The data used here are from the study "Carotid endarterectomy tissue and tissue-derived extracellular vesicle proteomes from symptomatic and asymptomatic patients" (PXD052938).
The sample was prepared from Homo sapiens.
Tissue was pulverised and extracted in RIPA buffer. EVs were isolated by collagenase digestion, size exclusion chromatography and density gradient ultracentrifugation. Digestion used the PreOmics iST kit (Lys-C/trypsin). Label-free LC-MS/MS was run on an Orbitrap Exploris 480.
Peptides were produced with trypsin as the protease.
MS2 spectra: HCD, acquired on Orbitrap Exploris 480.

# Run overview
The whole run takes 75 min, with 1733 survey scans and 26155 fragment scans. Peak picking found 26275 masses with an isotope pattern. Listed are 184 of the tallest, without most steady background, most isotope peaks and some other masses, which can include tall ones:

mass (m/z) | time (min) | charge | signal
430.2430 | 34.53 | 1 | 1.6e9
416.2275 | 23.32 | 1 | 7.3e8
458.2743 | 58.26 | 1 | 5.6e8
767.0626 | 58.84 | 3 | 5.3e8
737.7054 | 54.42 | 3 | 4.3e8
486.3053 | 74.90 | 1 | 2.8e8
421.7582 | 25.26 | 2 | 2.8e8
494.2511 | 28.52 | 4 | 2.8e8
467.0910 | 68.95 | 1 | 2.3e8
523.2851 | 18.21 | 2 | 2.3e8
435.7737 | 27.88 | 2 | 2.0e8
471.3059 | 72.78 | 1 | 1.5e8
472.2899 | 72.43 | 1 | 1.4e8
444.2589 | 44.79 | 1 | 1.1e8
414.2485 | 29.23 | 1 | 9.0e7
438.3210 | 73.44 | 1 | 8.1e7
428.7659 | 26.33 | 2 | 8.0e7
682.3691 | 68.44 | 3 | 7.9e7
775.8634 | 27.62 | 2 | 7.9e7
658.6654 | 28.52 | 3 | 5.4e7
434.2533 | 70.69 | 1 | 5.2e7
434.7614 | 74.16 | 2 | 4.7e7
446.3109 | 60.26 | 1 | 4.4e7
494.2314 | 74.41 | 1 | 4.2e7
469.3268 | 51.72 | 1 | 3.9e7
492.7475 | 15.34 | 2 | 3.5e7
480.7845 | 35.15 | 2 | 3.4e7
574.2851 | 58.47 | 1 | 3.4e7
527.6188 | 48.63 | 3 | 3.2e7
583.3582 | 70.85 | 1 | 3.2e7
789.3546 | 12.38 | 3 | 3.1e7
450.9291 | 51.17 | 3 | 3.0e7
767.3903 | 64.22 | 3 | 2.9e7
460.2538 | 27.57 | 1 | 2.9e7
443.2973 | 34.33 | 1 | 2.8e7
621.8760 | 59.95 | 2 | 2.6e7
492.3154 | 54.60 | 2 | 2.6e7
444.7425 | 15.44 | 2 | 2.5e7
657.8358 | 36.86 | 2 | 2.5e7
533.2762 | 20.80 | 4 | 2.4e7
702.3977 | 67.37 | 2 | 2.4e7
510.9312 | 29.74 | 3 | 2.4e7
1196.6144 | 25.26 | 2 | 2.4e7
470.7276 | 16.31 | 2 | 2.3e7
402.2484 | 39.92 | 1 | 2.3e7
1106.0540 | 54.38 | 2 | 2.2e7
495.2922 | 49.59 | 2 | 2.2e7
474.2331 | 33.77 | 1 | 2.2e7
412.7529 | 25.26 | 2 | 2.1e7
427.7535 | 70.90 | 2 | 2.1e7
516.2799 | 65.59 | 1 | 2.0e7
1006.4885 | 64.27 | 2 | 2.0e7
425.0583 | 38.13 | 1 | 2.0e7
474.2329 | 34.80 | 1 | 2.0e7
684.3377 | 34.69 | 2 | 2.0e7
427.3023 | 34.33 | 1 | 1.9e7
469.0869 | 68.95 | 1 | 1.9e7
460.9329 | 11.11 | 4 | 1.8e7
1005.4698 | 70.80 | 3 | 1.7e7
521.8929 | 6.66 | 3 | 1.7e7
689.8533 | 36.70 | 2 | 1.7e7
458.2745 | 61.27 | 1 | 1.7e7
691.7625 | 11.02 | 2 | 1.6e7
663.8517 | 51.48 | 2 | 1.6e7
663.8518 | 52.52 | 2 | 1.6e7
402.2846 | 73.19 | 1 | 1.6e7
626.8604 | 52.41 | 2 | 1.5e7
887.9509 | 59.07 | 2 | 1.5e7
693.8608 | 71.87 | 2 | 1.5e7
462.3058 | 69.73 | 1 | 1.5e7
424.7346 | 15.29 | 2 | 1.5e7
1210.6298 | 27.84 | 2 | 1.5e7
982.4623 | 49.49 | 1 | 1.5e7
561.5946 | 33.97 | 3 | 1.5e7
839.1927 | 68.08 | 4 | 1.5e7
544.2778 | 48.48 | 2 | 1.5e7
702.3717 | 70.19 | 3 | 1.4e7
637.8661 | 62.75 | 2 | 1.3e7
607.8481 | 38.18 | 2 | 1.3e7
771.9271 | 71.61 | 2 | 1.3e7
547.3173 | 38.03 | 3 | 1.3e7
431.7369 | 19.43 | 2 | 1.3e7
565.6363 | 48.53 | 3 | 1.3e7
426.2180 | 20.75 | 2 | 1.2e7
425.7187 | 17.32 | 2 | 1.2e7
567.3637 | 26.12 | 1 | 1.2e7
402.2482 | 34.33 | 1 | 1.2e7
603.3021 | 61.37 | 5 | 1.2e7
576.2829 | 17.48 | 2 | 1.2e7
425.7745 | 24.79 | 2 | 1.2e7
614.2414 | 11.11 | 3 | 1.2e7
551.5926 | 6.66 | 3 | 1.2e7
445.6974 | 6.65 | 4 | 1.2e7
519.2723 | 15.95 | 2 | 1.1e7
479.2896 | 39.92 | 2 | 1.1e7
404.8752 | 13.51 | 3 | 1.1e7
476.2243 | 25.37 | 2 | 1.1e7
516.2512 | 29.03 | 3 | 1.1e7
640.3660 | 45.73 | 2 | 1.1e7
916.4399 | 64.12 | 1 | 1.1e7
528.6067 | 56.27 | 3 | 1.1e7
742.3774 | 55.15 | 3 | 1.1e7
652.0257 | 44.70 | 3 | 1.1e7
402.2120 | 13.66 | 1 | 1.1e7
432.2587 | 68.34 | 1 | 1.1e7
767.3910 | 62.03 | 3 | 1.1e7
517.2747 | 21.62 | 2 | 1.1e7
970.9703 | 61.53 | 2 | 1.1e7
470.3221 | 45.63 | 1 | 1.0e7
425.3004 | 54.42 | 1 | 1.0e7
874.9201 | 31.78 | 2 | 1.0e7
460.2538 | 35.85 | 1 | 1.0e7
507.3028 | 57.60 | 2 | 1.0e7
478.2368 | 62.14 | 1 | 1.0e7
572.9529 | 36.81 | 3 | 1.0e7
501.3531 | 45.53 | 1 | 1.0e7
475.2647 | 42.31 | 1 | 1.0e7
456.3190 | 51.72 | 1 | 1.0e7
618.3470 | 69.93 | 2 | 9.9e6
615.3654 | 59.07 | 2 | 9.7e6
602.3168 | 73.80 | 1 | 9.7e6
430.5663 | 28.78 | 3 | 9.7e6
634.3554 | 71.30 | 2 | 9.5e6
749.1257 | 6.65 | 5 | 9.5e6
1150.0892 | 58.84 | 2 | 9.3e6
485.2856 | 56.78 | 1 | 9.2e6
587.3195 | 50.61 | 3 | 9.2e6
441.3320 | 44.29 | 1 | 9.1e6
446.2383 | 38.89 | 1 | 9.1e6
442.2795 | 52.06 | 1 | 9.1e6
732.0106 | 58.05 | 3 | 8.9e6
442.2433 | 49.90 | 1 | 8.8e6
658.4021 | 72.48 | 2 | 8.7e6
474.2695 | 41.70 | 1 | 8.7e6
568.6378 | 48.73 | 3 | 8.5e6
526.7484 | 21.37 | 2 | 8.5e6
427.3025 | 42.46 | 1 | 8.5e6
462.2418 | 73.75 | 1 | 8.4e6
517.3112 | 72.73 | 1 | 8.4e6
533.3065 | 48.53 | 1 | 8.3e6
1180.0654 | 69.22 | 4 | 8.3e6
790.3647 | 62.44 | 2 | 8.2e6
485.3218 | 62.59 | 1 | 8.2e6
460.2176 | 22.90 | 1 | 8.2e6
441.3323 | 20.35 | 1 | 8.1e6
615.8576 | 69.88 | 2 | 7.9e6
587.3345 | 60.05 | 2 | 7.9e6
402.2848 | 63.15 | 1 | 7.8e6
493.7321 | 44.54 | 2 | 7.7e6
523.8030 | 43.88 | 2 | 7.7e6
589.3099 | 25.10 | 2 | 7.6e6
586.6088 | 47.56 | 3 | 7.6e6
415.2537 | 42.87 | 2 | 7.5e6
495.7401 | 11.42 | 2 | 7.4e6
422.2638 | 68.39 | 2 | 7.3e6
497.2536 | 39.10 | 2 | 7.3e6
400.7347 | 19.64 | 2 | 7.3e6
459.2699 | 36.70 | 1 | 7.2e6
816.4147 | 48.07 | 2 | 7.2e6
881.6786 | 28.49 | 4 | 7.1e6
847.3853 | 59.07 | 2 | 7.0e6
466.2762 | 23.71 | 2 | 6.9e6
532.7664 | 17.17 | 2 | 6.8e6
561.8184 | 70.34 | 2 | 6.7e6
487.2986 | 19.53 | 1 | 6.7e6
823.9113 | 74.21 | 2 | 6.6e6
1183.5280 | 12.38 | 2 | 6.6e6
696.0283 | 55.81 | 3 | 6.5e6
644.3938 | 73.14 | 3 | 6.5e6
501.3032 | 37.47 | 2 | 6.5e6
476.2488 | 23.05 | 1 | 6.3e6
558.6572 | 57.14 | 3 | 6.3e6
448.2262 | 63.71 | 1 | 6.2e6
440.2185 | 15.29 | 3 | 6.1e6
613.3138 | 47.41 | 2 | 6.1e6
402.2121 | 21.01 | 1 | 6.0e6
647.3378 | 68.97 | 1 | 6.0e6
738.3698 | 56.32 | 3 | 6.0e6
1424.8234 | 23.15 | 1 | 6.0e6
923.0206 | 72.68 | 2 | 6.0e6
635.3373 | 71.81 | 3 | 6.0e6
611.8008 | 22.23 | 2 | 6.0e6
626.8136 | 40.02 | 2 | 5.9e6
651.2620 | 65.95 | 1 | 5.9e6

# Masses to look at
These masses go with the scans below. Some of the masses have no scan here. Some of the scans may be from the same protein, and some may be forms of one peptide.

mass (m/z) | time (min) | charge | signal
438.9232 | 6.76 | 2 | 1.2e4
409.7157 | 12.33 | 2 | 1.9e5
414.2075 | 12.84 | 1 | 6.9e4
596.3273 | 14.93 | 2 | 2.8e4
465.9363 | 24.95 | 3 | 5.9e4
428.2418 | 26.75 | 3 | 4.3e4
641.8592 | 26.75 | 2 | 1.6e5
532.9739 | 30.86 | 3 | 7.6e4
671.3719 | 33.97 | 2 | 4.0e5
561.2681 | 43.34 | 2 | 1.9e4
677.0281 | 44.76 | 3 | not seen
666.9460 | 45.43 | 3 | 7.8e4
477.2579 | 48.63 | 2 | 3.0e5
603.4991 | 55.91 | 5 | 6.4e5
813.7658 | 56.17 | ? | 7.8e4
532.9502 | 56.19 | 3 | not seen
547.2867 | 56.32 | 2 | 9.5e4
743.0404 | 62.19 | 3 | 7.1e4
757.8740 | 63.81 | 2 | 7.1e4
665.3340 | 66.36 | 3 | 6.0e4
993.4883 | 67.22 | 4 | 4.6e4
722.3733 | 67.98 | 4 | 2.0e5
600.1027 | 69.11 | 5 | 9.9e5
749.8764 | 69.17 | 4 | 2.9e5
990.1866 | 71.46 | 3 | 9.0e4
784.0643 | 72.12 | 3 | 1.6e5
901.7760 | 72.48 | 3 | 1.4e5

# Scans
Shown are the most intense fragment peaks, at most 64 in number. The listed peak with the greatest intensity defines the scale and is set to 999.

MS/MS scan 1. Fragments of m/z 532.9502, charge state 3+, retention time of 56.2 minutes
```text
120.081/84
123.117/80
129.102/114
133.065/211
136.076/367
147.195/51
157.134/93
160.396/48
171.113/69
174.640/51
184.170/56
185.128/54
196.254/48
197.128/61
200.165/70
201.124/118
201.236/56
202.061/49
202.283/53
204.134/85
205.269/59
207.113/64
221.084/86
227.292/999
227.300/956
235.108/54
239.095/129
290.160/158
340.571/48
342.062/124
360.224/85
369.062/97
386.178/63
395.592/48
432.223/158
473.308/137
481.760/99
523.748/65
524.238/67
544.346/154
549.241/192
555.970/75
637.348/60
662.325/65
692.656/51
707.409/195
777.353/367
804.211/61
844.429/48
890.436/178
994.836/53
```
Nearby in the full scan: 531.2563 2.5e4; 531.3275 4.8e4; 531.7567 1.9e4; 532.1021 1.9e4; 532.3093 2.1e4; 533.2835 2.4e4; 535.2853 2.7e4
Matched peaks:
204.134 → y2 +GK
360.224 → y4 +GV
473.308 → y5 +I
544.346 → y6 +A
707.409 → y7 +Y
386.178 → b3 +RND
549.241 → b4 +Y
662.325 → b5 +L
777.353 → b6 +D
890.436 → b7 +I
129.102 → y1-H2O
136.076 → immonium Y
Ranked matches:
- RNDYLDIYAIGVGK - almost certain, 99%
Source protein: Complement C2 (C2, P06681)

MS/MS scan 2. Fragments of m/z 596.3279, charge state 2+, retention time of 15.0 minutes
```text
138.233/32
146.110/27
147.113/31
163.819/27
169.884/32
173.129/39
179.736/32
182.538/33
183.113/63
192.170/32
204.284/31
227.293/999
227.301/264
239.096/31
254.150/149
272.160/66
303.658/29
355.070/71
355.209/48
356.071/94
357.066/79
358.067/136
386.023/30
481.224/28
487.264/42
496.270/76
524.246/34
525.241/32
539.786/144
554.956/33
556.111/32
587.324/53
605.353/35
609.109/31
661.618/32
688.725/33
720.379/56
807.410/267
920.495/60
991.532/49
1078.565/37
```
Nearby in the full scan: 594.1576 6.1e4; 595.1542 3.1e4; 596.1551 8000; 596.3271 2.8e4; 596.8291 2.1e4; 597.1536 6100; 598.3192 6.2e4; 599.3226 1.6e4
Matched peaks:
147.113 → y1 +K
355.209 → y3 +AH
605.353 → y5 +LH
720.379 → y6 +D
807.410 → y7 +S
920.495 → y8 +L
991.532 → y9 +A
496.270 → y9++
1078.565 → y10 +S
539.786 → y10++
272.160 → b3 +LSA
487.264 → y9-H2O++
183.113 → b2-H2O
254.150 → b3-H2O
173.129 → a2
587.324 → parent-H2O++
Ranked matches:
- LSALSDLHAHK - almost certain, 99%
Source protein: Hemoglobin subunit alpha (HBA1, P69905) (or a close relative)

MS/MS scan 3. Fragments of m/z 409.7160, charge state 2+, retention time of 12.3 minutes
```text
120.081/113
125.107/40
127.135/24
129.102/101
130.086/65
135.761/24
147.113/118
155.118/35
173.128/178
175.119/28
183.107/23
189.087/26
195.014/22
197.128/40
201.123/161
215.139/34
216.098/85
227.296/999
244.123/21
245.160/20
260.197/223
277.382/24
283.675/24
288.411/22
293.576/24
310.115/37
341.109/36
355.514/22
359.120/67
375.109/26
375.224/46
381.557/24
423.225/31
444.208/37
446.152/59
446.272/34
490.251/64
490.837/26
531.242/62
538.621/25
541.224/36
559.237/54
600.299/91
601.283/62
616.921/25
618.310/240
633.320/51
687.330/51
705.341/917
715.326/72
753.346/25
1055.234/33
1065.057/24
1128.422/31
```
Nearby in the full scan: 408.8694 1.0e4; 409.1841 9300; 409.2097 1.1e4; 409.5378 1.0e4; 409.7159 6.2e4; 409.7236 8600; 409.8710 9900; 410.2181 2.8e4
Matched peaks:
147.113 → y1 +K
260.197 → y2 +I
375.224 → y3 +D
490.251 → y4 +D
618.310 → y5 +Q
705.341 → y6 +S
201.123 → b2 +LS
444.208 → b4 +QD
559.237 → b5 +D
129.102 → y1-H2O
130.086 → y1-NH3
600.299 → y5-H2O
601.283 → y5-NH3
687.330 → y6-H2O
541.224 → b5-H2O
173.128 → a2
531.242 → a5
216.098 → int SQ
359.120 → int QDD
446.152 → int SQDD
Ranked matches:
- LSQDDIK - almost certain, 99%
Source protein: Matrilysin (MMP7, P09237) (or a close relative)

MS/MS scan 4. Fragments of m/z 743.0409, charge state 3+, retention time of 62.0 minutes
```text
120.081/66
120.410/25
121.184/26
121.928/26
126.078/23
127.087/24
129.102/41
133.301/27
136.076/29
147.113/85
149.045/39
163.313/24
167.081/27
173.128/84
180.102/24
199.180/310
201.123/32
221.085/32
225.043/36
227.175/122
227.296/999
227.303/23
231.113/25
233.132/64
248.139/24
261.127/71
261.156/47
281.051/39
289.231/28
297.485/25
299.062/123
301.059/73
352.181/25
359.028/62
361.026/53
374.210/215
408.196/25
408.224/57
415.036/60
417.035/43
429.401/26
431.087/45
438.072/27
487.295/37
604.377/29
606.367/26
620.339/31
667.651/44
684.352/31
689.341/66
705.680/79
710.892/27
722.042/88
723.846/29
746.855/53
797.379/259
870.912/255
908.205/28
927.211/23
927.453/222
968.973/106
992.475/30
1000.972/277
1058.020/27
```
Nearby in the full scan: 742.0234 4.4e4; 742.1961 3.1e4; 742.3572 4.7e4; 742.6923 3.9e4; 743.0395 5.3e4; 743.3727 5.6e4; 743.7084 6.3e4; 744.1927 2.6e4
Matched peaks:
147.113 → y1 +K
261.156 → y2 +N
408.224 → y3 +F
689.341 → y12++
746.855 → y13++ +D
797.379 → y14++ +T
870.912 → y15++ +F
927.453 → y16++ +L
1000.972 → y17++ +M(ox)
667.651 → y17+++
227.175 → b2 +II
374.210 → b3 +M(ox)
487.295 → b4 +L
129.102 → y1-H2O
968.973 → y17-CH4SO++
199.180 → a2
233.132 → int IM(ox)-CO
261.127 → int IM(ox)
408.196 → int M(ox)LF
120.081 → immonium F
Ranked matches:
- IIM(ox)LFTDGGEERAQEIFNK - almost certain, 99%
Source protein: Voltage-dependent calcium channel subunit alpha-2/delta-1 (CACNA2D1, P54289)

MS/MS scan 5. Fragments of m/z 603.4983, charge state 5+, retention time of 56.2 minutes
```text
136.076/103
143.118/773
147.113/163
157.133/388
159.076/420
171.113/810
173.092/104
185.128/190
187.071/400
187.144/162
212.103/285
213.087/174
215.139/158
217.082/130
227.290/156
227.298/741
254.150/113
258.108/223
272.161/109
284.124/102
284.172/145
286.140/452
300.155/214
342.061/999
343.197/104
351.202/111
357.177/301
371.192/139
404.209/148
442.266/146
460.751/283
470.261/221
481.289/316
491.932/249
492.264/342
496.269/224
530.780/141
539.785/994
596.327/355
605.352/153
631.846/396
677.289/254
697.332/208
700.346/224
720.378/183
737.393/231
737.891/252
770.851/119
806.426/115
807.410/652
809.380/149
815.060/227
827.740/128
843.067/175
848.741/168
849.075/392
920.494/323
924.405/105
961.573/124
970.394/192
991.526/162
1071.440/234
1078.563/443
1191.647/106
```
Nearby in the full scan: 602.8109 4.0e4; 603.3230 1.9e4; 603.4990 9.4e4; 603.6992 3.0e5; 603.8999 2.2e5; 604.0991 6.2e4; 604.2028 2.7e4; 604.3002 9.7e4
Compared with scan 2, this peptide measures about 1821.81 Da heavier. Shared peaks include scan 2's y5, y6, y7, y8, y9, y9++, y10 and y10++.
Matched peaks:
147.113 → y1 +K
284.172 → y2 +H
492.264 → y4 +HA
605.352 → y5 +L
720.378 → y6 +D
807.410 → y7 +S
404.209 → y7++
920.494 → y8 +L
460.751 → y8++
991.526 → y9 +A
496.269 → y9++
1078.563 → y10 +S
539.785 → y10++
1191.647 → y11 +L
596.327 → y11++
631.846 → y12++ +A
737.393 → y14++ +PN
491.932 → y14+++
815.060 → y23+++
848.741 → y24+++ +T
171.113 → b2 +VA
286.140 → b3 +D
357.177 → b4 +A
470.261 → b5 +L
697.332 → b14++
770.851 → b15++ +M(ox)
530.780 → y10-H2O++
143.118 → a2
442.266 → a5
157.133 → int AL-CO
159.076 → int SA
185.128 → int AL
187.071 → int AD
187.144 → int LT-CO
212.103 → int PN
215.139 → int LT
217.082 → int TN(deam)
254.150 → int ALS-H2O
258.108 → int ADA
272.161 → int ALS
300.155 → int DAL
343.197 → int ALSA
371.192 → int ADAL
737.891 → y14++ M+1
849.075 → y24+++ M+1
Ranked matches:
- VADALTN(deam)AVAHVDDM(ox)PNALSALSDLHAHK - highly likely, 85%
Source protein: Hemoglobin subunit alpha (HBA1, P69905) (or a close relative)

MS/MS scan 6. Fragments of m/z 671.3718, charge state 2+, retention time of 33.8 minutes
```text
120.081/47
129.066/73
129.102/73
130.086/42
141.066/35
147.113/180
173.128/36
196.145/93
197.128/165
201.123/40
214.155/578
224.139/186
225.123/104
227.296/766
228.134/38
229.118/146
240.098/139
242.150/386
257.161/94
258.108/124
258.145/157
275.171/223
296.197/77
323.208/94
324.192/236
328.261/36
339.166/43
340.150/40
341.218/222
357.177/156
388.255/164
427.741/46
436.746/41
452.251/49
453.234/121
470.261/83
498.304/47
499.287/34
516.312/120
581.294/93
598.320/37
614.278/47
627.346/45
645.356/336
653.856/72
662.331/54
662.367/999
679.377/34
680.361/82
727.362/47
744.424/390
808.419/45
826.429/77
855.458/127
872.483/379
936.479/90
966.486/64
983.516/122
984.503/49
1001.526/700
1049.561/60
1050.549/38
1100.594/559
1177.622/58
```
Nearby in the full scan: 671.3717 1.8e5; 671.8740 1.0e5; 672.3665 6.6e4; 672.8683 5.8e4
Matched peaks:
147.113 → y1 +K
275.171 → y2 +Q
388.255 → y3 +I
516.312 → y4 +Q
645.356 → y5 +E
744.424 → y6 +V
872.483 → y7 +Q
436.746 → y7++
1001.526 → y8 +E
1100.594 → y9 +V
242.150 → b2 +QL
341.218 → b3 +V
470.261 → b4 +E
598.320 → b5 +Q
826.429 → b7 +VE
129.102 → y1-H2O
130.086 → y1-NH3
257.161 → y2-H2O
258.145 → y2-NH3
498.304 → y4-H2O
499.287 → y4-NH3
627.346 → y5-H2O
855.458 → y7-NH3
427.741 → y7-H2O++
983.516 → y8-H2O
984.503 → y8-NH3
224.139 → b2-H2O
225.123 → b2-NH3
323.208 → b3-H2O
324.192 → b3-NH3
452.251 → b4-H2O
453.234 → b4-NH3
581.294 → b5-NH3
679.377 → b6-H2O
680.361 → b6-NH3
808.419 → b7-H2O
936.479 → b8-H2O
1049.561 → b9-H2O
1050.549 → b9-NH3
1177.622 → b10-H2O
214.155 → a2
662.367 → parent-H2O++
201.123 → int VE-CO
228.134 → int QV
229.118 → int VE
240.098 → int EQ-H2O
258.108 → int EQ
339.166 → int VEQ-H2O
357.177 → int VEQ
Ranked matches:
- QLVEQVEQIQK - almost certain, 99%
Source protein: Transmembrane emp24 domain-containing protein 9 (TMED9, Q9BVK6)

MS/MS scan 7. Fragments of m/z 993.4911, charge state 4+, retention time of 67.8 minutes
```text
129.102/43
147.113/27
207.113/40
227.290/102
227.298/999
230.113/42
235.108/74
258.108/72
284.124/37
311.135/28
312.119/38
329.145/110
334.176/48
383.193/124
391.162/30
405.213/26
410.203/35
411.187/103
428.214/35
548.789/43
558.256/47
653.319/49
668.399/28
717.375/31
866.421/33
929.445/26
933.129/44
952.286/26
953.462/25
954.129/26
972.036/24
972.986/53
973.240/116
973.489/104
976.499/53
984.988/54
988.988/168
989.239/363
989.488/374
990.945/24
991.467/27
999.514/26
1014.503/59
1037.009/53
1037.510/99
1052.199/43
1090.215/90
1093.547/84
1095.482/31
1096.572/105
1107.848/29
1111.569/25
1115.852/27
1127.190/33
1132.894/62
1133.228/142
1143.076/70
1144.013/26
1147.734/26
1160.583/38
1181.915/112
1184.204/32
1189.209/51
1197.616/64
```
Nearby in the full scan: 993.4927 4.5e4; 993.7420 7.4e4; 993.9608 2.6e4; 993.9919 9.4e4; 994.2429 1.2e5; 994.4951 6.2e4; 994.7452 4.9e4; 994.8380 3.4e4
Matched peaks:
147.113 → y1 +K
668.399 → y6
999.514 → y9 +PM(ox)S
1096.572 → y10 +P
548.789 → y10++
1197.616 → y11 +T
717.375 → y13++ +HV
1037.009 → y18++
1093.547 → y19++ +I
1143.076 → y20++ +V
933.129 → y25+++
1132.894 → y30+++
1181.915 → y31+++ +F
258.108 → b2 +QE
329.145 → b3 +A
428.214 → b4 +V
129.102 → y1-H2O
311.135 → b3-H2O
312.119 → b3-NH3
410.203 → b4-H2O
411.187 → b4-NH3
558.256 → b5-NH3
984.988 → b18-NH3++
230.113 → a2
988.988 → parent-H2O++++
989.239 → parent-NH3++++
284.124 → int PGE
391.162 → int FEN
989.488 → parent-NH3++++ M+1
1037.510 → y18++ M+1
1133.228 → y30+++ M+1
Ranked matches:
- QEAVFENLDKPGETQVISYEM(ox)LHVTPPM(ox)SPPDVLK - highly likely, 90%
Source protein: Sulfide:quinone oxidoreductase, mitochondrial (SQOR, Q9Y6N5)

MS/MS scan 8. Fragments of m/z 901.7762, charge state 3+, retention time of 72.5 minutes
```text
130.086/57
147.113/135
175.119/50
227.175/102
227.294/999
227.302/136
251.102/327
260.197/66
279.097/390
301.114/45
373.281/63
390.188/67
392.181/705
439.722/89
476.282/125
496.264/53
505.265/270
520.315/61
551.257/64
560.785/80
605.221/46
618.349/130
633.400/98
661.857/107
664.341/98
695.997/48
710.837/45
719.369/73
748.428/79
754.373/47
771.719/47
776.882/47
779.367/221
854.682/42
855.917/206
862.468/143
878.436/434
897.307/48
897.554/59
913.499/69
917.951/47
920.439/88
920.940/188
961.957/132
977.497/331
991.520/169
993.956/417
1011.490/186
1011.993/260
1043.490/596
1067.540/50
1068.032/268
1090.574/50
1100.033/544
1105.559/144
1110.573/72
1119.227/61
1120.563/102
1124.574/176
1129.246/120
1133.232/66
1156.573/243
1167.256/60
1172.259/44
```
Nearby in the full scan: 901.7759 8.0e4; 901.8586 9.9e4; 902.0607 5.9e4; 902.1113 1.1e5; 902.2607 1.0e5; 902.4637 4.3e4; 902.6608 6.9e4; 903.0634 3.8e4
Matched peaks:
175.119 → y1 +R
476.282 → y4 +TVT
754.373 → y6 +YD
661.857 → y11++
719.369 → y12++ +D
776.882 → y13++ +D
855.917 → y15++ +GT
920.439 → y16++ +E
993.956 → y17++ +M(ox)
1043.490 → y18++ +V
1100.033 → y19++ +L
1156.573 → y20++ +L
279.097 → b2 +DY
392.181 → b3 +L
505.265 → b4 +L
618.349 → b5 +L
961.957 → y17-CH4SO++
1011.490 → y18-CH4SO++
1068.032 → y19-CH4SO++
1124.574 → y20-CH4SO++
251.102 → a2
227.175 → int LL
920.940 → y16++ M+1
1011.993 → y18-CH4SO++ M+1
Ranked matches:
- DYLLLVM(ox)EGTDDGRLLEYDTVTR - almost certain, 99%
Source protein: Adipocyte plasma membrane-associated protein (APMAP, Q9HDC9)

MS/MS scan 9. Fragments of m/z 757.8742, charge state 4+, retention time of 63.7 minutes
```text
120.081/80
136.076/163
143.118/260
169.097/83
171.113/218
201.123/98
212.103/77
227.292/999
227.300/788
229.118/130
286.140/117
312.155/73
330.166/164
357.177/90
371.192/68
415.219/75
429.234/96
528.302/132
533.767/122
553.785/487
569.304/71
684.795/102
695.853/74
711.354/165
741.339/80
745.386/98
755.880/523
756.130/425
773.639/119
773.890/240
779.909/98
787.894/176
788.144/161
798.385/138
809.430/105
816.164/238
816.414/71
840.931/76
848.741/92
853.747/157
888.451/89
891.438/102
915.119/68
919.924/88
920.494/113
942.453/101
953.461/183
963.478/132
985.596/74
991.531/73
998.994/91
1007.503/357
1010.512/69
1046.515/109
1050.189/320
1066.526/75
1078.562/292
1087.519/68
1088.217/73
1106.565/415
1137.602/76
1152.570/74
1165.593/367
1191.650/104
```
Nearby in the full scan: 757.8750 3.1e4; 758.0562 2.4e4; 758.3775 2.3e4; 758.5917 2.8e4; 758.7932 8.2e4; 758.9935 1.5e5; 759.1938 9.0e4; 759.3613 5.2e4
Matched peaks:
920.494 → y8
991.531 → y9 +A
1078.562 → y10 +S
1191.650 → y11 +L
745.386 → y14++ +P(ox)NA
1087.519 → y20++
853.747 → y24+++
891.438 → y25+++ +L
915.119 → y26+++ +A
953.461 → y27+++ +D
171.113 → b2 +VA
286.140 → b3 +D
357.177 → b4 +A
1046.515 → b11-NH3
143.118 → a2
Ranked matches:
- VADALTNAVAHVDDM(ox)P(ox)NALSALSDLHAHK - less likely, 35%
Source protein: Hemoglobin subunit alpha (HBA1, P69905) (or a close relative), if the peptide is right

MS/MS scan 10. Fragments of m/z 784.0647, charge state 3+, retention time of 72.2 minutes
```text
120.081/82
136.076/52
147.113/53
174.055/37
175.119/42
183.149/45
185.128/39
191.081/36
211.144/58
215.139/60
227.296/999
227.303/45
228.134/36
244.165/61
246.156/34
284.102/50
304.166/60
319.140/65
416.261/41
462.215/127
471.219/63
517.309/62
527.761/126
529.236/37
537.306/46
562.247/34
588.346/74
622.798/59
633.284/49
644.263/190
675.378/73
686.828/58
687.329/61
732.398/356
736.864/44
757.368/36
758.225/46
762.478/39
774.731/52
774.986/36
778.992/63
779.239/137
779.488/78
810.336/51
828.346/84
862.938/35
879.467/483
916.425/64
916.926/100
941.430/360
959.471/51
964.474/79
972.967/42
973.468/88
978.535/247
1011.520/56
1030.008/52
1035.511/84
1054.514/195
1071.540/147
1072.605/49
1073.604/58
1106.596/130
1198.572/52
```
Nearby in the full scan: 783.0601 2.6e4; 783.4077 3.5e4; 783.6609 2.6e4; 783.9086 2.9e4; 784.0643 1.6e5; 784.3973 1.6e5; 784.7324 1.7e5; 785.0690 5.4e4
Matched peaks:
175.119 → y1 +R
246.156 → y2 +A
416.261 → y4 +GL
517.309 → y5 +T
588.346 → y6 +A
675.378 → y7 +S
732.398 → y8 +G
879.467 → y9 +F
978.535 → y10 +V
1106.596 → y11 +Q
529.236 → b4
644.263 → b5 +D
828.346 → b7 +PS
941.430 → b8 +L
471.219 → b8++
1054.514 → b9 +L
527.761 → b9++
622.798 → b10++ +W(kyn)
686.828 → b11++ +Q
810.336 → b7-H2O
462.215 → b8-H2O++
185.128 → int LA
228.134 → int QV
304.166 → int LW(kyn)
319.140 → int W(kyn)Q
120.081 → immonium F
687.329 → b11++ M+1
Ranked matches:
- NREEDPSLLW(kyn)QVFGSATGLAR - highly likely, 90%
Source protein: Voltage-dependent calcium channel subunit alpha-2/delta-1 (CACNA2D1, P54289)

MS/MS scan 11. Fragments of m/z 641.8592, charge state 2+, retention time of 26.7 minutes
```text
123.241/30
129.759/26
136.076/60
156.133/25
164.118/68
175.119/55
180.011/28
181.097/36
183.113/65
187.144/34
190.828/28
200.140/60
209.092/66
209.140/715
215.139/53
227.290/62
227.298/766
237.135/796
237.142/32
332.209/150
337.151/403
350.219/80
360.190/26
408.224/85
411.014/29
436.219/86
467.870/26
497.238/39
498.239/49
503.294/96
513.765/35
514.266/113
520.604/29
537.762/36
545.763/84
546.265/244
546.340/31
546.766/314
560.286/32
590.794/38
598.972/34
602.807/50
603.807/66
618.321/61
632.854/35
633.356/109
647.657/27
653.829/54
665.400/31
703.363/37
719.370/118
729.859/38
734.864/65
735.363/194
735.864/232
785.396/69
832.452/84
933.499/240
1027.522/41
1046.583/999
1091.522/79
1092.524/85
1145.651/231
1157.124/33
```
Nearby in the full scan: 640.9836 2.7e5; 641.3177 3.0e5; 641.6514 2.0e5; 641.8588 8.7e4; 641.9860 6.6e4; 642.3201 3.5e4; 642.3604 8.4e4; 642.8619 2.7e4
Matched peaks:
175.119 → y1 +R
503.294 → y4 +QVT
618.321 → y5 +D
719.370 → y6 +T
360.190 → y6++
832.452 → y7 +L
933.499 → y8 +T
1046.583 → y9 +L
1145.651 → y10 +V
237.135 → b2 +HV
350.219 → b3 +L
665.400 → b6 +TLT
332.209 → b3-H2O
546.340 → b5-H2O
209.140 → a2
632.854 → parent-H2O++
187.144 → int LT-CO
215.139 → int LT
Ranked matches:
- HVLTLTDQVTR - almost certain, 99%
Source protein: Integrin beta-3 (ITGB3, P05106)

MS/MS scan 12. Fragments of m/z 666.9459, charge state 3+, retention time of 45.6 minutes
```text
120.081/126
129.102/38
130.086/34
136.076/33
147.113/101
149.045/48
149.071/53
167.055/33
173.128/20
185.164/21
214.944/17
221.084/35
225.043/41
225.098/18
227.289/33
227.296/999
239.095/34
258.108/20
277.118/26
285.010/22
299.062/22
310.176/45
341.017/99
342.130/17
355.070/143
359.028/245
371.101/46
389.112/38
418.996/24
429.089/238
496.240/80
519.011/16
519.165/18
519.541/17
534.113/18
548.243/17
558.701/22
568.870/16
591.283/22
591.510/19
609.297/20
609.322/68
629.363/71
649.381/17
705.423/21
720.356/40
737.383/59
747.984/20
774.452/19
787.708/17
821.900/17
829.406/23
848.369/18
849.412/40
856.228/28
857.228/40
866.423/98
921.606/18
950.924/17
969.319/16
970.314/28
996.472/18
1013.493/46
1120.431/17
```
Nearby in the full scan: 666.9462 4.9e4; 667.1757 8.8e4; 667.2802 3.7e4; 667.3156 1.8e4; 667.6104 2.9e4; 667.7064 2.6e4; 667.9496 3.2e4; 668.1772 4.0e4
Matched peaks: -
Ranked matches: no reliable match

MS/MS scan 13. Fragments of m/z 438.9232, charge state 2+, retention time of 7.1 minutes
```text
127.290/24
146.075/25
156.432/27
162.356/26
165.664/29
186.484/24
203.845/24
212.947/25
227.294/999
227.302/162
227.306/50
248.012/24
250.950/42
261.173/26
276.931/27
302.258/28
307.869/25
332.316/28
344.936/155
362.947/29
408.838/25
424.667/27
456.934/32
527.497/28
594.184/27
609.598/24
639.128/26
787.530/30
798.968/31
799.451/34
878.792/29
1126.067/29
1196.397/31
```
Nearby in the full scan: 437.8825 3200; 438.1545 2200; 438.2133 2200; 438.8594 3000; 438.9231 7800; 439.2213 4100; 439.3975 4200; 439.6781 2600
Matched peaks: -
Ranked matches: none found

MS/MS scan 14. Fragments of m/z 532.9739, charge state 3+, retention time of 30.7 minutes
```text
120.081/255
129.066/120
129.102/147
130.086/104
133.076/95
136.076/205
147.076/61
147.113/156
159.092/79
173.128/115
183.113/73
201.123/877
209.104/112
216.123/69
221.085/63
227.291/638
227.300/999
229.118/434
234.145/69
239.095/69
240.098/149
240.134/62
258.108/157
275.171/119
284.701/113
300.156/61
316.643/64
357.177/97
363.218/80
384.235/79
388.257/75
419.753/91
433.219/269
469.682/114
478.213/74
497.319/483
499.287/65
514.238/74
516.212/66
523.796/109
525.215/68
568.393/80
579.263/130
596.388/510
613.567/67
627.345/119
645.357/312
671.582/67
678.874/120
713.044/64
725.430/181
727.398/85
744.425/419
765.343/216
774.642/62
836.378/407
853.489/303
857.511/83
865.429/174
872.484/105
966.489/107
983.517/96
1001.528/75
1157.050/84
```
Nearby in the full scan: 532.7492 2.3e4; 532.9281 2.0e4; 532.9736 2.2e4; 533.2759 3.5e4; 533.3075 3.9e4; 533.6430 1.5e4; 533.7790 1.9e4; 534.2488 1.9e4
Against scan 6, this peptide measures about 255.17 Da heavier. Recurring here: that scan's y1, y2, y3, y5, y6, y7 and y8. Shifted by that mass: that scan's b2 to 497.319 (b4 here), b3 to 596.388 (b5 here), b4 to 725.430 (b6 here), b5 to 853.489 (b7 here).
Matched peaks:
147.113 → y1 +K
275.171 → y2 +Q
388.257 → y3 +I
645.357 → y5 +EQ
744.425 → y6 +V
872.484 → y7 +Q
1001.528 → y8 +E
384.235 → b3 +VRQ
497.319 → b4 +L
596.388 → b5 +V
725.430 → b6 +E
363.218 → b6++
853.489 → b7 +Q
129.102 → y1-H2O
130.086 → y1-NH3
499.287 → y4-NH3
627.345 → y5-H2O
727.398 → y6-NH3
983.517 → y8-H2O
120.081 → b2-NH3++
568.393 → a5
357.177 → int VEQ
Ranked matches:
- VRQLVEQVEQIQK - almost certain, 99%
Source protein: Transmembrane emp24 domain-containing protein 9 (TMED9, Q9BVK6)

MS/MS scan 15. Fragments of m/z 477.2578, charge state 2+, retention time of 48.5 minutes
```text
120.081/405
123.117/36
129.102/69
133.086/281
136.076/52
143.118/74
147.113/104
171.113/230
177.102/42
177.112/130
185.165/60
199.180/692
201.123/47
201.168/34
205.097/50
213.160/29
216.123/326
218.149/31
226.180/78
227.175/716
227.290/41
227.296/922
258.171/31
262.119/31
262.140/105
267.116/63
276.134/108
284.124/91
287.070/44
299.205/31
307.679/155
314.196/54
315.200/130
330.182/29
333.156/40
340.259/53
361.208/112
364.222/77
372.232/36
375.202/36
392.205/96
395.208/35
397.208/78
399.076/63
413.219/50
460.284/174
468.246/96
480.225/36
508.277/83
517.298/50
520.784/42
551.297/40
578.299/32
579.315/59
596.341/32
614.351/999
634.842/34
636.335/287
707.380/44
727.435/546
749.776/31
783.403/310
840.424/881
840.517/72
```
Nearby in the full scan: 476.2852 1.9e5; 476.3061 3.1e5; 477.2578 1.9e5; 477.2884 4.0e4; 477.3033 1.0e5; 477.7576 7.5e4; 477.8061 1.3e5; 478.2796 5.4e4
Matched peaks:
147.113 → y1 +K
262.140 → y2 +D
361.208 → y3 +V
508.277 → y4 +F
579.315 → y5 +A
636.335 → y6 +G
783.403 → y7 +F
392.205 → y7++
840.424 → y8 +G
171.113 → b2 +IG
375.202 → b4 +FG
129.102 → y1-H2O
143.118 → a2
262.119 → int GFG
276.134 → int FGA
333.156 → int GFGA
120.081 → immonium F
Ranked matches:
- IGFGAFVDK - almost certain, 99%
Source protein: Integrin beta-3 (ITGB3, P05106)

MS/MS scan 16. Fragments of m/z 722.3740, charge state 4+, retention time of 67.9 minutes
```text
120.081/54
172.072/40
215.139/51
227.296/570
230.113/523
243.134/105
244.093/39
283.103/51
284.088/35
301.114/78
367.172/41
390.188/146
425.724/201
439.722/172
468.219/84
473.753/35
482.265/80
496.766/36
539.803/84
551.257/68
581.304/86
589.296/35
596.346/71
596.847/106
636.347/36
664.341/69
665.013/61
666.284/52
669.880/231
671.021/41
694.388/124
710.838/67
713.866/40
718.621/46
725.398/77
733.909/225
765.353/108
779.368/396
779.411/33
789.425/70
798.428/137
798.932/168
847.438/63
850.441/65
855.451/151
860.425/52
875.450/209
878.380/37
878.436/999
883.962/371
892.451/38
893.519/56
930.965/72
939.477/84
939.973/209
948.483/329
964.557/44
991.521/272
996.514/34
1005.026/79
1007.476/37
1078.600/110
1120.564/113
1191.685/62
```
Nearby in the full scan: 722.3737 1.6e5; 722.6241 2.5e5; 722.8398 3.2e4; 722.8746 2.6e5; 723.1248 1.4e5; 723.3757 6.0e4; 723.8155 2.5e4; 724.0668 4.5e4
Matched peaks:
230.113 → y2 +PN
367.172 → y3 +H
468.219 → y4 +T
581.304 → y5 +I
694.388 → y6 +I
893.519 → y8 +AK
964.557 → y9 +A
1078.600 → y10 +N
539.803 → y10++
1191.685 → y11 +I
596.346 → y11++
669.880 → y12++ +F
733.909 → y13++ +Q
798.428 → y14++ +E
855.451 → y15++ +N
883.962 → y16++ +G
948.483 → y17++ +E
1005.026 → y18++ +L
779.411 → y21+++ +IDV
551.257 → b5
664.341 → b6 +I
779.368 → b7 +D
390.188 → b7++
878.436 → b8 +V
439.722 → b8++
991.521 → b9 +L
1120.564 → b10 +E
589.296 → b11++ +G
710.838 → b13++ +NE
725.398 → y13-NH3++
789.425 → y14-H2O++
875.450 → y16-NH3++
939.477 → y17-H2O++
939.973 → y17-NH3++
996.514 → y18-NH3++
860.425 → b8-H2O
636.347 → a6
850.441 → a8
172.072 → int GN
215.139 → int IT
243.134 → int LE
244.093 → int NE
283.103 → int EGN-H2O
301.114 → int EGN
120.081 → immonium F
798.932 → y14++ M+1
Ranked matches:
- LGEHNIDVLEGNEQFINAAKIITHPN - almost certain, 99%
Source protein: Trypsin (P00761, Sus scrofa), a common contaminant

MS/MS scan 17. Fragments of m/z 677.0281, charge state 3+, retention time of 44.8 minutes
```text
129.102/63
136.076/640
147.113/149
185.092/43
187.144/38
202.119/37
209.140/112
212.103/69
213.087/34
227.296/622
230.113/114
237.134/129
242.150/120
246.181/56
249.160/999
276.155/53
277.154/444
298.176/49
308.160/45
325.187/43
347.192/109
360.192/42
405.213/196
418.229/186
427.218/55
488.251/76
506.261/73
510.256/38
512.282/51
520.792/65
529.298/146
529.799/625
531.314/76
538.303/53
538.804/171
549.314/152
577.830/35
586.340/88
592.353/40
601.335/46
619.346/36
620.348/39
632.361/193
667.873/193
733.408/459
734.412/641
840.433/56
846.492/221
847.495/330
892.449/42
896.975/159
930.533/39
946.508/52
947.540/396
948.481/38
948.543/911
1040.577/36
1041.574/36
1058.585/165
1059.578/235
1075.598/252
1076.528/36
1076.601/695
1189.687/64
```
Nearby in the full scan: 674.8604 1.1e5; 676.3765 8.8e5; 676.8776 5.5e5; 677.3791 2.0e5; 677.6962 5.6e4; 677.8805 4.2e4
Matched peaks:
147.113 → y1 +K
246.181 → y2 +V
840.433 → y14++
896.975 → y15++ +L
946.508 → y16++ +V
237.134 → b2 +HV
892.449 → b15++
129.102 → y1-H2O
209.140 → a2
Ranked matches:
- HVLTLTDQVTRFNEEVK - highly likely, 90%
Source protein: Integrin beta-3 (ITGB3, P05106)

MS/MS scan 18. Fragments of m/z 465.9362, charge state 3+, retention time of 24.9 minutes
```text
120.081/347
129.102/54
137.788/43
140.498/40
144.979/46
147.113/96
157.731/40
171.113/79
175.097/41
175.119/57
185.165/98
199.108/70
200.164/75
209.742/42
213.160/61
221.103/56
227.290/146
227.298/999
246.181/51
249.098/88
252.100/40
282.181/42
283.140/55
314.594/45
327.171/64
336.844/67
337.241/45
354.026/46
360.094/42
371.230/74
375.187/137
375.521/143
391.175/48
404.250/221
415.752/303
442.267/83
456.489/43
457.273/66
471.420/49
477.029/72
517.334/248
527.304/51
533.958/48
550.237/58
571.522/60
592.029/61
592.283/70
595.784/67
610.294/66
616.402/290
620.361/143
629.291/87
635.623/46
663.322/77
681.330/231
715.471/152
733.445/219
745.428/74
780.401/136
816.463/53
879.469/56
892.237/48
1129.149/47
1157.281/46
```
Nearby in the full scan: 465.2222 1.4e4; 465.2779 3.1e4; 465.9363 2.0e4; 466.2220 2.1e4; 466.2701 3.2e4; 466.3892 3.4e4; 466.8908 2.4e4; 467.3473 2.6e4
Matched peaks:
147.113 → y1 +K
246.181 → y2 +V
404.250 → y4 +SA
517.334 → y5 +L
616.402 → y6 +V
715.471 → y7 +V
610.294 → b6
681.330 → b7 +A
780.401 → b8 +V
879.469 → b9 +V
129.102 → y1-H2O
592.283 → b6-H2O
663.322 → b7-H2O
371.230 → int VLSA
Ranked matches:
- LSHANSAVVLSAVK - almost certain, 99%
Source protein: AP-2 complex subunit beta (AP2B1, P63010) (or a close relative)

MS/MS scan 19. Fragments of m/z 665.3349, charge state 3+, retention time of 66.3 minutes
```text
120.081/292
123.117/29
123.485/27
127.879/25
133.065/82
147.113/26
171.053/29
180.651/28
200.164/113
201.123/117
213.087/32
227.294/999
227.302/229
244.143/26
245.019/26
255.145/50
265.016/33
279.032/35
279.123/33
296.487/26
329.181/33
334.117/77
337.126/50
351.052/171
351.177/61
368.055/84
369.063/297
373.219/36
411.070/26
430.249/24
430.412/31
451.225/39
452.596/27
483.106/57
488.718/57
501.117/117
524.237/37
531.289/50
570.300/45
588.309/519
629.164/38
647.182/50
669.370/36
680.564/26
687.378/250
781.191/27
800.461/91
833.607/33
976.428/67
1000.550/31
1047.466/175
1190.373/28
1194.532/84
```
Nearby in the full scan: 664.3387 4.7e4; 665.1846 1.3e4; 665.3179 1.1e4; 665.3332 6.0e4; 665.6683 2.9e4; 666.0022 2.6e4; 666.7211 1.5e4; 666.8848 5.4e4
Matched peaks:
373.219 → y3 +TPR
531.289 → y5 +SA
588.309 → y6 +G
687.378 → y7 +V
800.461 → y8 +L
976.428 → b8
1047.466 → b9 +A
1194.532 → b10 +F
255.145 → y2-NH3
570.300 → y6-H2O
669.370 → y7-H2O
1000.550 → y10-H2O
120.081 → immonium F
Ranked matches:
- LLEM(diox)EEQAAFLVGSATPR - less likely, 35%
Source protein: Amine oxidase [copper-containing] 3 (AOC3, Q16853), if the peptide is right

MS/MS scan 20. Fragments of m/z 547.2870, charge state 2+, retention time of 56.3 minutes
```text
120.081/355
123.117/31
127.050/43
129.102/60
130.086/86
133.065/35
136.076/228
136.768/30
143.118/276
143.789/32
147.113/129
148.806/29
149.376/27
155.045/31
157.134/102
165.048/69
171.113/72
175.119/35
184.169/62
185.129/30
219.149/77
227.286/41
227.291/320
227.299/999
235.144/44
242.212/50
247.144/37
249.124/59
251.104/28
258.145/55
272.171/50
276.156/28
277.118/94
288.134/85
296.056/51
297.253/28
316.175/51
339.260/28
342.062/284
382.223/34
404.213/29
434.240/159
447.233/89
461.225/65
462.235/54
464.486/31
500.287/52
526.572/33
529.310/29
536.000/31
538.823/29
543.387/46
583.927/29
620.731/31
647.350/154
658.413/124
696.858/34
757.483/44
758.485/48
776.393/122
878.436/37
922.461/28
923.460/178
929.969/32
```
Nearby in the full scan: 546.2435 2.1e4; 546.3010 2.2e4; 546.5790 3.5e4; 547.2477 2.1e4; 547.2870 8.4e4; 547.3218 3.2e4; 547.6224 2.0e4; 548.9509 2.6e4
Matched peaks:
147.113 → y1 +K
434.240 → y3 +PW(kyn)
647.350 → y5 +VN
776.393 → y6 +E
923.460 → y7 +F
462.235 → y7++
171.113 → b2 +GL
129.102 → y1-H2O
130.086 → y1-NH3
143.118 → a2
120.081 → immonium F
Ranked matches:
- GLFEVNPW(kyn)K - highly likely, 90%
Source protein: Adipocyte plasma membrane-associated protein (APMAP, Q9HDC9)

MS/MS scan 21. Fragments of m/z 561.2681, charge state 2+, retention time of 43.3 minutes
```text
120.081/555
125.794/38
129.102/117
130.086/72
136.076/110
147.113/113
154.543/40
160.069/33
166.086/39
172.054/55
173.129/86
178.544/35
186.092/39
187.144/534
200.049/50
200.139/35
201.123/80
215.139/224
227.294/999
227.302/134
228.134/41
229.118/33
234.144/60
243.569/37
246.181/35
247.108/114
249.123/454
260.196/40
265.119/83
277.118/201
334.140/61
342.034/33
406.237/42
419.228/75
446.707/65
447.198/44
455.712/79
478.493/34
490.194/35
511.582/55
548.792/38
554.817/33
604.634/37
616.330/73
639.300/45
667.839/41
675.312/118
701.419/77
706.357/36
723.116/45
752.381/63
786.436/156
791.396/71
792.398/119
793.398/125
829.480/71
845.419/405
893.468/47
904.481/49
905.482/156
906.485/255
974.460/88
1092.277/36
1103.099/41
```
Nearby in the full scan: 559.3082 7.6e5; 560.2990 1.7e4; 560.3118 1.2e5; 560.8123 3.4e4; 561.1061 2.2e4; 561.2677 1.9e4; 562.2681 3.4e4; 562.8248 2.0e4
Matched peaks:
147.113 → y1 +K
234.144 → y2 +S
845.419 → y7
974.460 → y8 +E
277.118 → b2 +FE
129.102 → y1-H2O
130.086 → y1-NH3
249.123 → a2
120.081 → immonium F
Ranked matches:
- FEHM(ox)LDVSK - highly likely, 95%
Source protein: Complement C2 (C2, P06681)

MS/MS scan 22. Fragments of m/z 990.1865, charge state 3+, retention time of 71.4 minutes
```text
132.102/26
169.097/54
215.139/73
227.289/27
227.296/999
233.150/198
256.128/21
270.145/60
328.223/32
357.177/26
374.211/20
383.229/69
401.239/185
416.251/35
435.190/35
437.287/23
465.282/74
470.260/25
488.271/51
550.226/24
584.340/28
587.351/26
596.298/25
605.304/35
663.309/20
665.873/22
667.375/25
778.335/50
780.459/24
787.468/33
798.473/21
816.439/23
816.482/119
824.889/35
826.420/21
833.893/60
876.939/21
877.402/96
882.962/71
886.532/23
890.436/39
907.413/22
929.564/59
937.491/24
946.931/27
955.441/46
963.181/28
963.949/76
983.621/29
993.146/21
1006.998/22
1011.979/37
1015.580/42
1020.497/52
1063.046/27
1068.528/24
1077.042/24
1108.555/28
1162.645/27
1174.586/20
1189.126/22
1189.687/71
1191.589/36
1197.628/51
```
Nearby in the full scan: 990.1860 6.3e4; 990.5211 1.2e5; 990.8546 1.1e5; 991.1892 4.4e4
Matched peaks:
132.102 → y1 +L
233.150 → y2 +T
401.239 → y4 +PA
488.271 → y5 +S
816.482 → y8 +KLS
929.564 → y9 +I
1189.687 → y11 +M(ox)L
328.223 → b3 +IIT
465.282 → b4 +H
937.491 → b8
1108.555 → b10 +GN
605.304 → b11++ +T
833.893 → b15++
890.436 → b16++ +I
963.949 → b17++ +M(ox)
1020.497 → b18++ +L
1077.042 → b19++ +I
1197.628 → b21++ +KL
215.139 → y2-H2O
383.229 → y4-H2O
470.260 → y5-H2O
798.473 → y8-H2O
1191.589 → b11-H2O
596.298 → b11-H2O++
824.889 → b15-H2O++
955.441 → b17-NH3++
1011.979 → b18-NH3++
1068.528 → b19-NH3++
437.287 → a4
169.097 → int PA
256.128 → int SPA
270.145 → int PAT
357.177 → int SPAT
374.211 → int IM(ox)L
416.251 → int KLSS
Ranked matches:
- IITHPNFNGNTLDNDIM(ox)LIKLSSPATL - almost certain, 99%
Source protein: Trypsin (P00761, Sus scrofa), a common contaminant

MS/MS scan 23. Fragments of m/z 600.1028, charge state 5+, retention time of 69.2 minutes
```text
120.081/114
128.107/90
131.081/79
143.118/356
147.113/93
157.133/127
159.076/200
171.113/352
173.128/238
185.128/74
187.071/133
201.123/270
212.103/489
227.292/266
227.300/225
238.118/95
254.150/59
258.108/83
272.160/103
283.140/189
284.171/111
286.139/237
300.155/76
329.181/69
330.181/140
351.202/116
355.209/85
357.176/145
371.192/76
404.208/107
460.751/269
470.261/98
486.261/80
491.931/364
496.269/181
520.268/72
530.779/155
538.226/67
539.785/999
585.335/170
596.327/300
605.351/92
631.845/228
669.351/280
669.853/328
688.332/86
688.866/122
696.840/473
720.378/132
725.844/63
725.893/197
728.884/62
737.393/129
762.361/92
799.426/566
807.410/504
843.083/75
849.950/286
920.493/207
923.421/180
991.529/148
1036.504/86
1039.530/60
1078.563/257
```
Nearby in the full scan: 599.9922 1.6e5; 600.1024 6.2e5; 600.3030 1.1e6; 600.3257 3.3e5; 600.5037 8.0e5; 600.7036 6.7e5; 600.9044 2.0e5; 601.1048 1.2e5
Compared with scan 2, this peptide measures about 1804.84 Da heavier. Recurring here: scan 2's y5, y6, y7, y8, y9, y9++, y10 and y10++.
Matched peaks:
147.113 → y1 +K
284.171 → y2 +H
355.209 → y3 +A
605.351 → y5 +LH
720.378 → y6 +D
807.410 → y7 +S
404.208 → y7++
920.493 → y8 +L
460.751 → y8++
991.529 → y9 +A
496.269 → y9++
1078.563 → y10 +S
539.785 → y10++
596.327 → y11++ +L
631.845 → y12++ +A
688.866 → y13++ +N
737.393 → y14++ +P
491.931 → y14+++
843.083 → y24+++
171.113 → b2 +VA
286.139 → b3 +D
357.176 → b4 +A
470.261 → b5 +L
696.840 → b14++
762.361 → b15++ +M
530.779 → y10-H2O++
728.884 → y14-NH3++
688.332 → b14-NH3++
143.118 → a2
329.181 → a4
131.081 → int SA-CO
157.133 → int AL-CO
159.076 → int SA
173.128 → int LS-CO
185.128 → int AL
187.071 → int AD
201.123 → int LS
212.103 → int PN
254.150 → int ALS-H2O
258.108 → int ADA
272.160 → int ALS
283.140 → int PNA
300.155 → int DAL
371.192 → int ADAL
Ranked matches:
- VADALTNAVAHVDDMPNALSALSDLHAHK - almost certain, 99%
Source protein: Hemoglobin subunit alpha (HBA1, P69905) (or a close relative)

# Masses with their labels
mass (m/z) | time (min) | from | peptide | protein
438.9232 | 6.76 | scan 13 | unassigned | -
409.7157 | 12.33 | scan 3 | LSQDDIK | MMP7 (or a close relative)
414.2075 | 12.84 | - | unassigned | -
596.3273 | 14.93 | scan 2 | LSALSDLHAHK | HBA1 (or a close relative)
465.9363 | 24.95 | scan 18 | LSHANSAVVLSAVK | AP2B1 (or a close relative)
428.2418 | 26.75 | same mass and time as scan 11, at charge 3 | HVLTLTDQVTR | ITGB3
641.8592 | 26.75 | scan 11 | HVLTLTDQVTR | ITGB3
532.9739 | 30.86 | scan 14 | VRQLVEQVEQIQK | TMED9
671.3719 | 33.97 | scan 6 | QLVEQVEQIQK | TMED9
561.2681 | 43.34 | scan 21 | FEHM(ox)LDVSK | C2
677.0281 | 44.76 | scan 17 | HVLTLTDQVTRFNEEVK | ITGB3
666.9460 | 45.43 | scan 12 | unassigned | -
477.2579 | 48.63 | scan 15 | IGFGAFVDK | ITGB3
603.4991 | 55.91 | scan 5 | VADALTN(deam)AVAHVDDM(ox)PNALSALSDLHAHK | HBA1 (or a close relative)
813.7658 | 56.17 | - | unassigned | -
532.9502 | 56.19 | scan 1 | RNDYLDIYAIGVGK | C2
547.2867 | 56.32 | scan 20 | GLFEVNPW(kyn)K | APMAP
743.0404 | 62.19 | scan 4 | IIM(ox)LFTDGGEERAQEIFNK | CACNA2D1
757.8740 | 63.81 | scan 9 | VADALTNAVAHVDDM(ox)P(ox)NALSALSDLHAHK (only a guess) | HBA1 (or a close relative), if the peptide is right
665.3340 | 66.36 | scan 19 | LLEM(diox)EEQAAFLVGSATPR (only a guess) | AOC3, if the peptide is right
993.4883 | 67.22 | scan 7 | QEAVFENLDKPGETQVISYEM(ox)LHVTPPM(ox)SPPDVLK | SQOR
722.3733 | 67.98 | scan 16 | LGEHNIDVLEGNEQFINAAKIITHPN | Trypsin (P00761) of Sus scrofa, a contaminant
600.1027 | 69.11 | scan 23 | VADALTNAVAHVDDMPNALSALSDLHAHK | HBA1 (or a close relative)
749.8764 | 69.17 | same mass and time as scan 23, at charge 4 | VADALTNAVAHVDDMPNALSALSDLHAHK | HBA1 (or a close relative)
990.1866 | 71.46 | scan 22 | IITHPNFNGNTLDNDIM(ox)LIKLSSPATL | Trypsin (P00761) of Sus scrofa, a contaminant
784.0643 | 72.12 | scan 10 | NREEDPSLLW(kyn)QVFGSATGLAR | CACNA2D1
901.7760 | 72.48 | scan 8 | DYLLLVM(ox)EGTDDGRLLEYDTVTR | APMAP

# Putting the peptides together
- Scans 1 and 21: 2 peptides of Complement C2 (C2, P06681). These scans cover residues 402-415 and 449-457 of its 752 residues.
- Scans 2, 5 and 23: 2 peptides of Hemoglobin subunit alpha (HBA1, P69905). These scans cover residues 63-91 of its 142 residues. Scan 9 may belong here too.
- Scans 4 and 10: 2 peptides of Voltage-dependent calcium channel subunit alpha-2/delta-1 (CACNA2D1, P54289). These scans cover residues 196-216 and 357-375 of its 1103 residues.
- Scans 6 and 14: 2 peptides of Transmembrane emp24 domain-containing protein 9 (TMED9, Q9BVK6). These scans cover residues 168-180 of its 235 residues.
- Scans 8 and 20: 2 peptides of Adipocyte plasma membrane-associated protein (APMAP, Q9HDC9). These scans cover residues 171-179 and 225-247 of its 416 residues.
- Scans 11, 15 and 17: 3 peptides of Integrin beta-3 (ITGB3, P05106). These scans cover residues 177-185 and 218-234 of its 788 residues.
- Scans 16 and 22: 2 peptides of Trypsin (P00761, Sus scrofa), a common contaminant. These scans cover residues 58-104 of its 231 residues.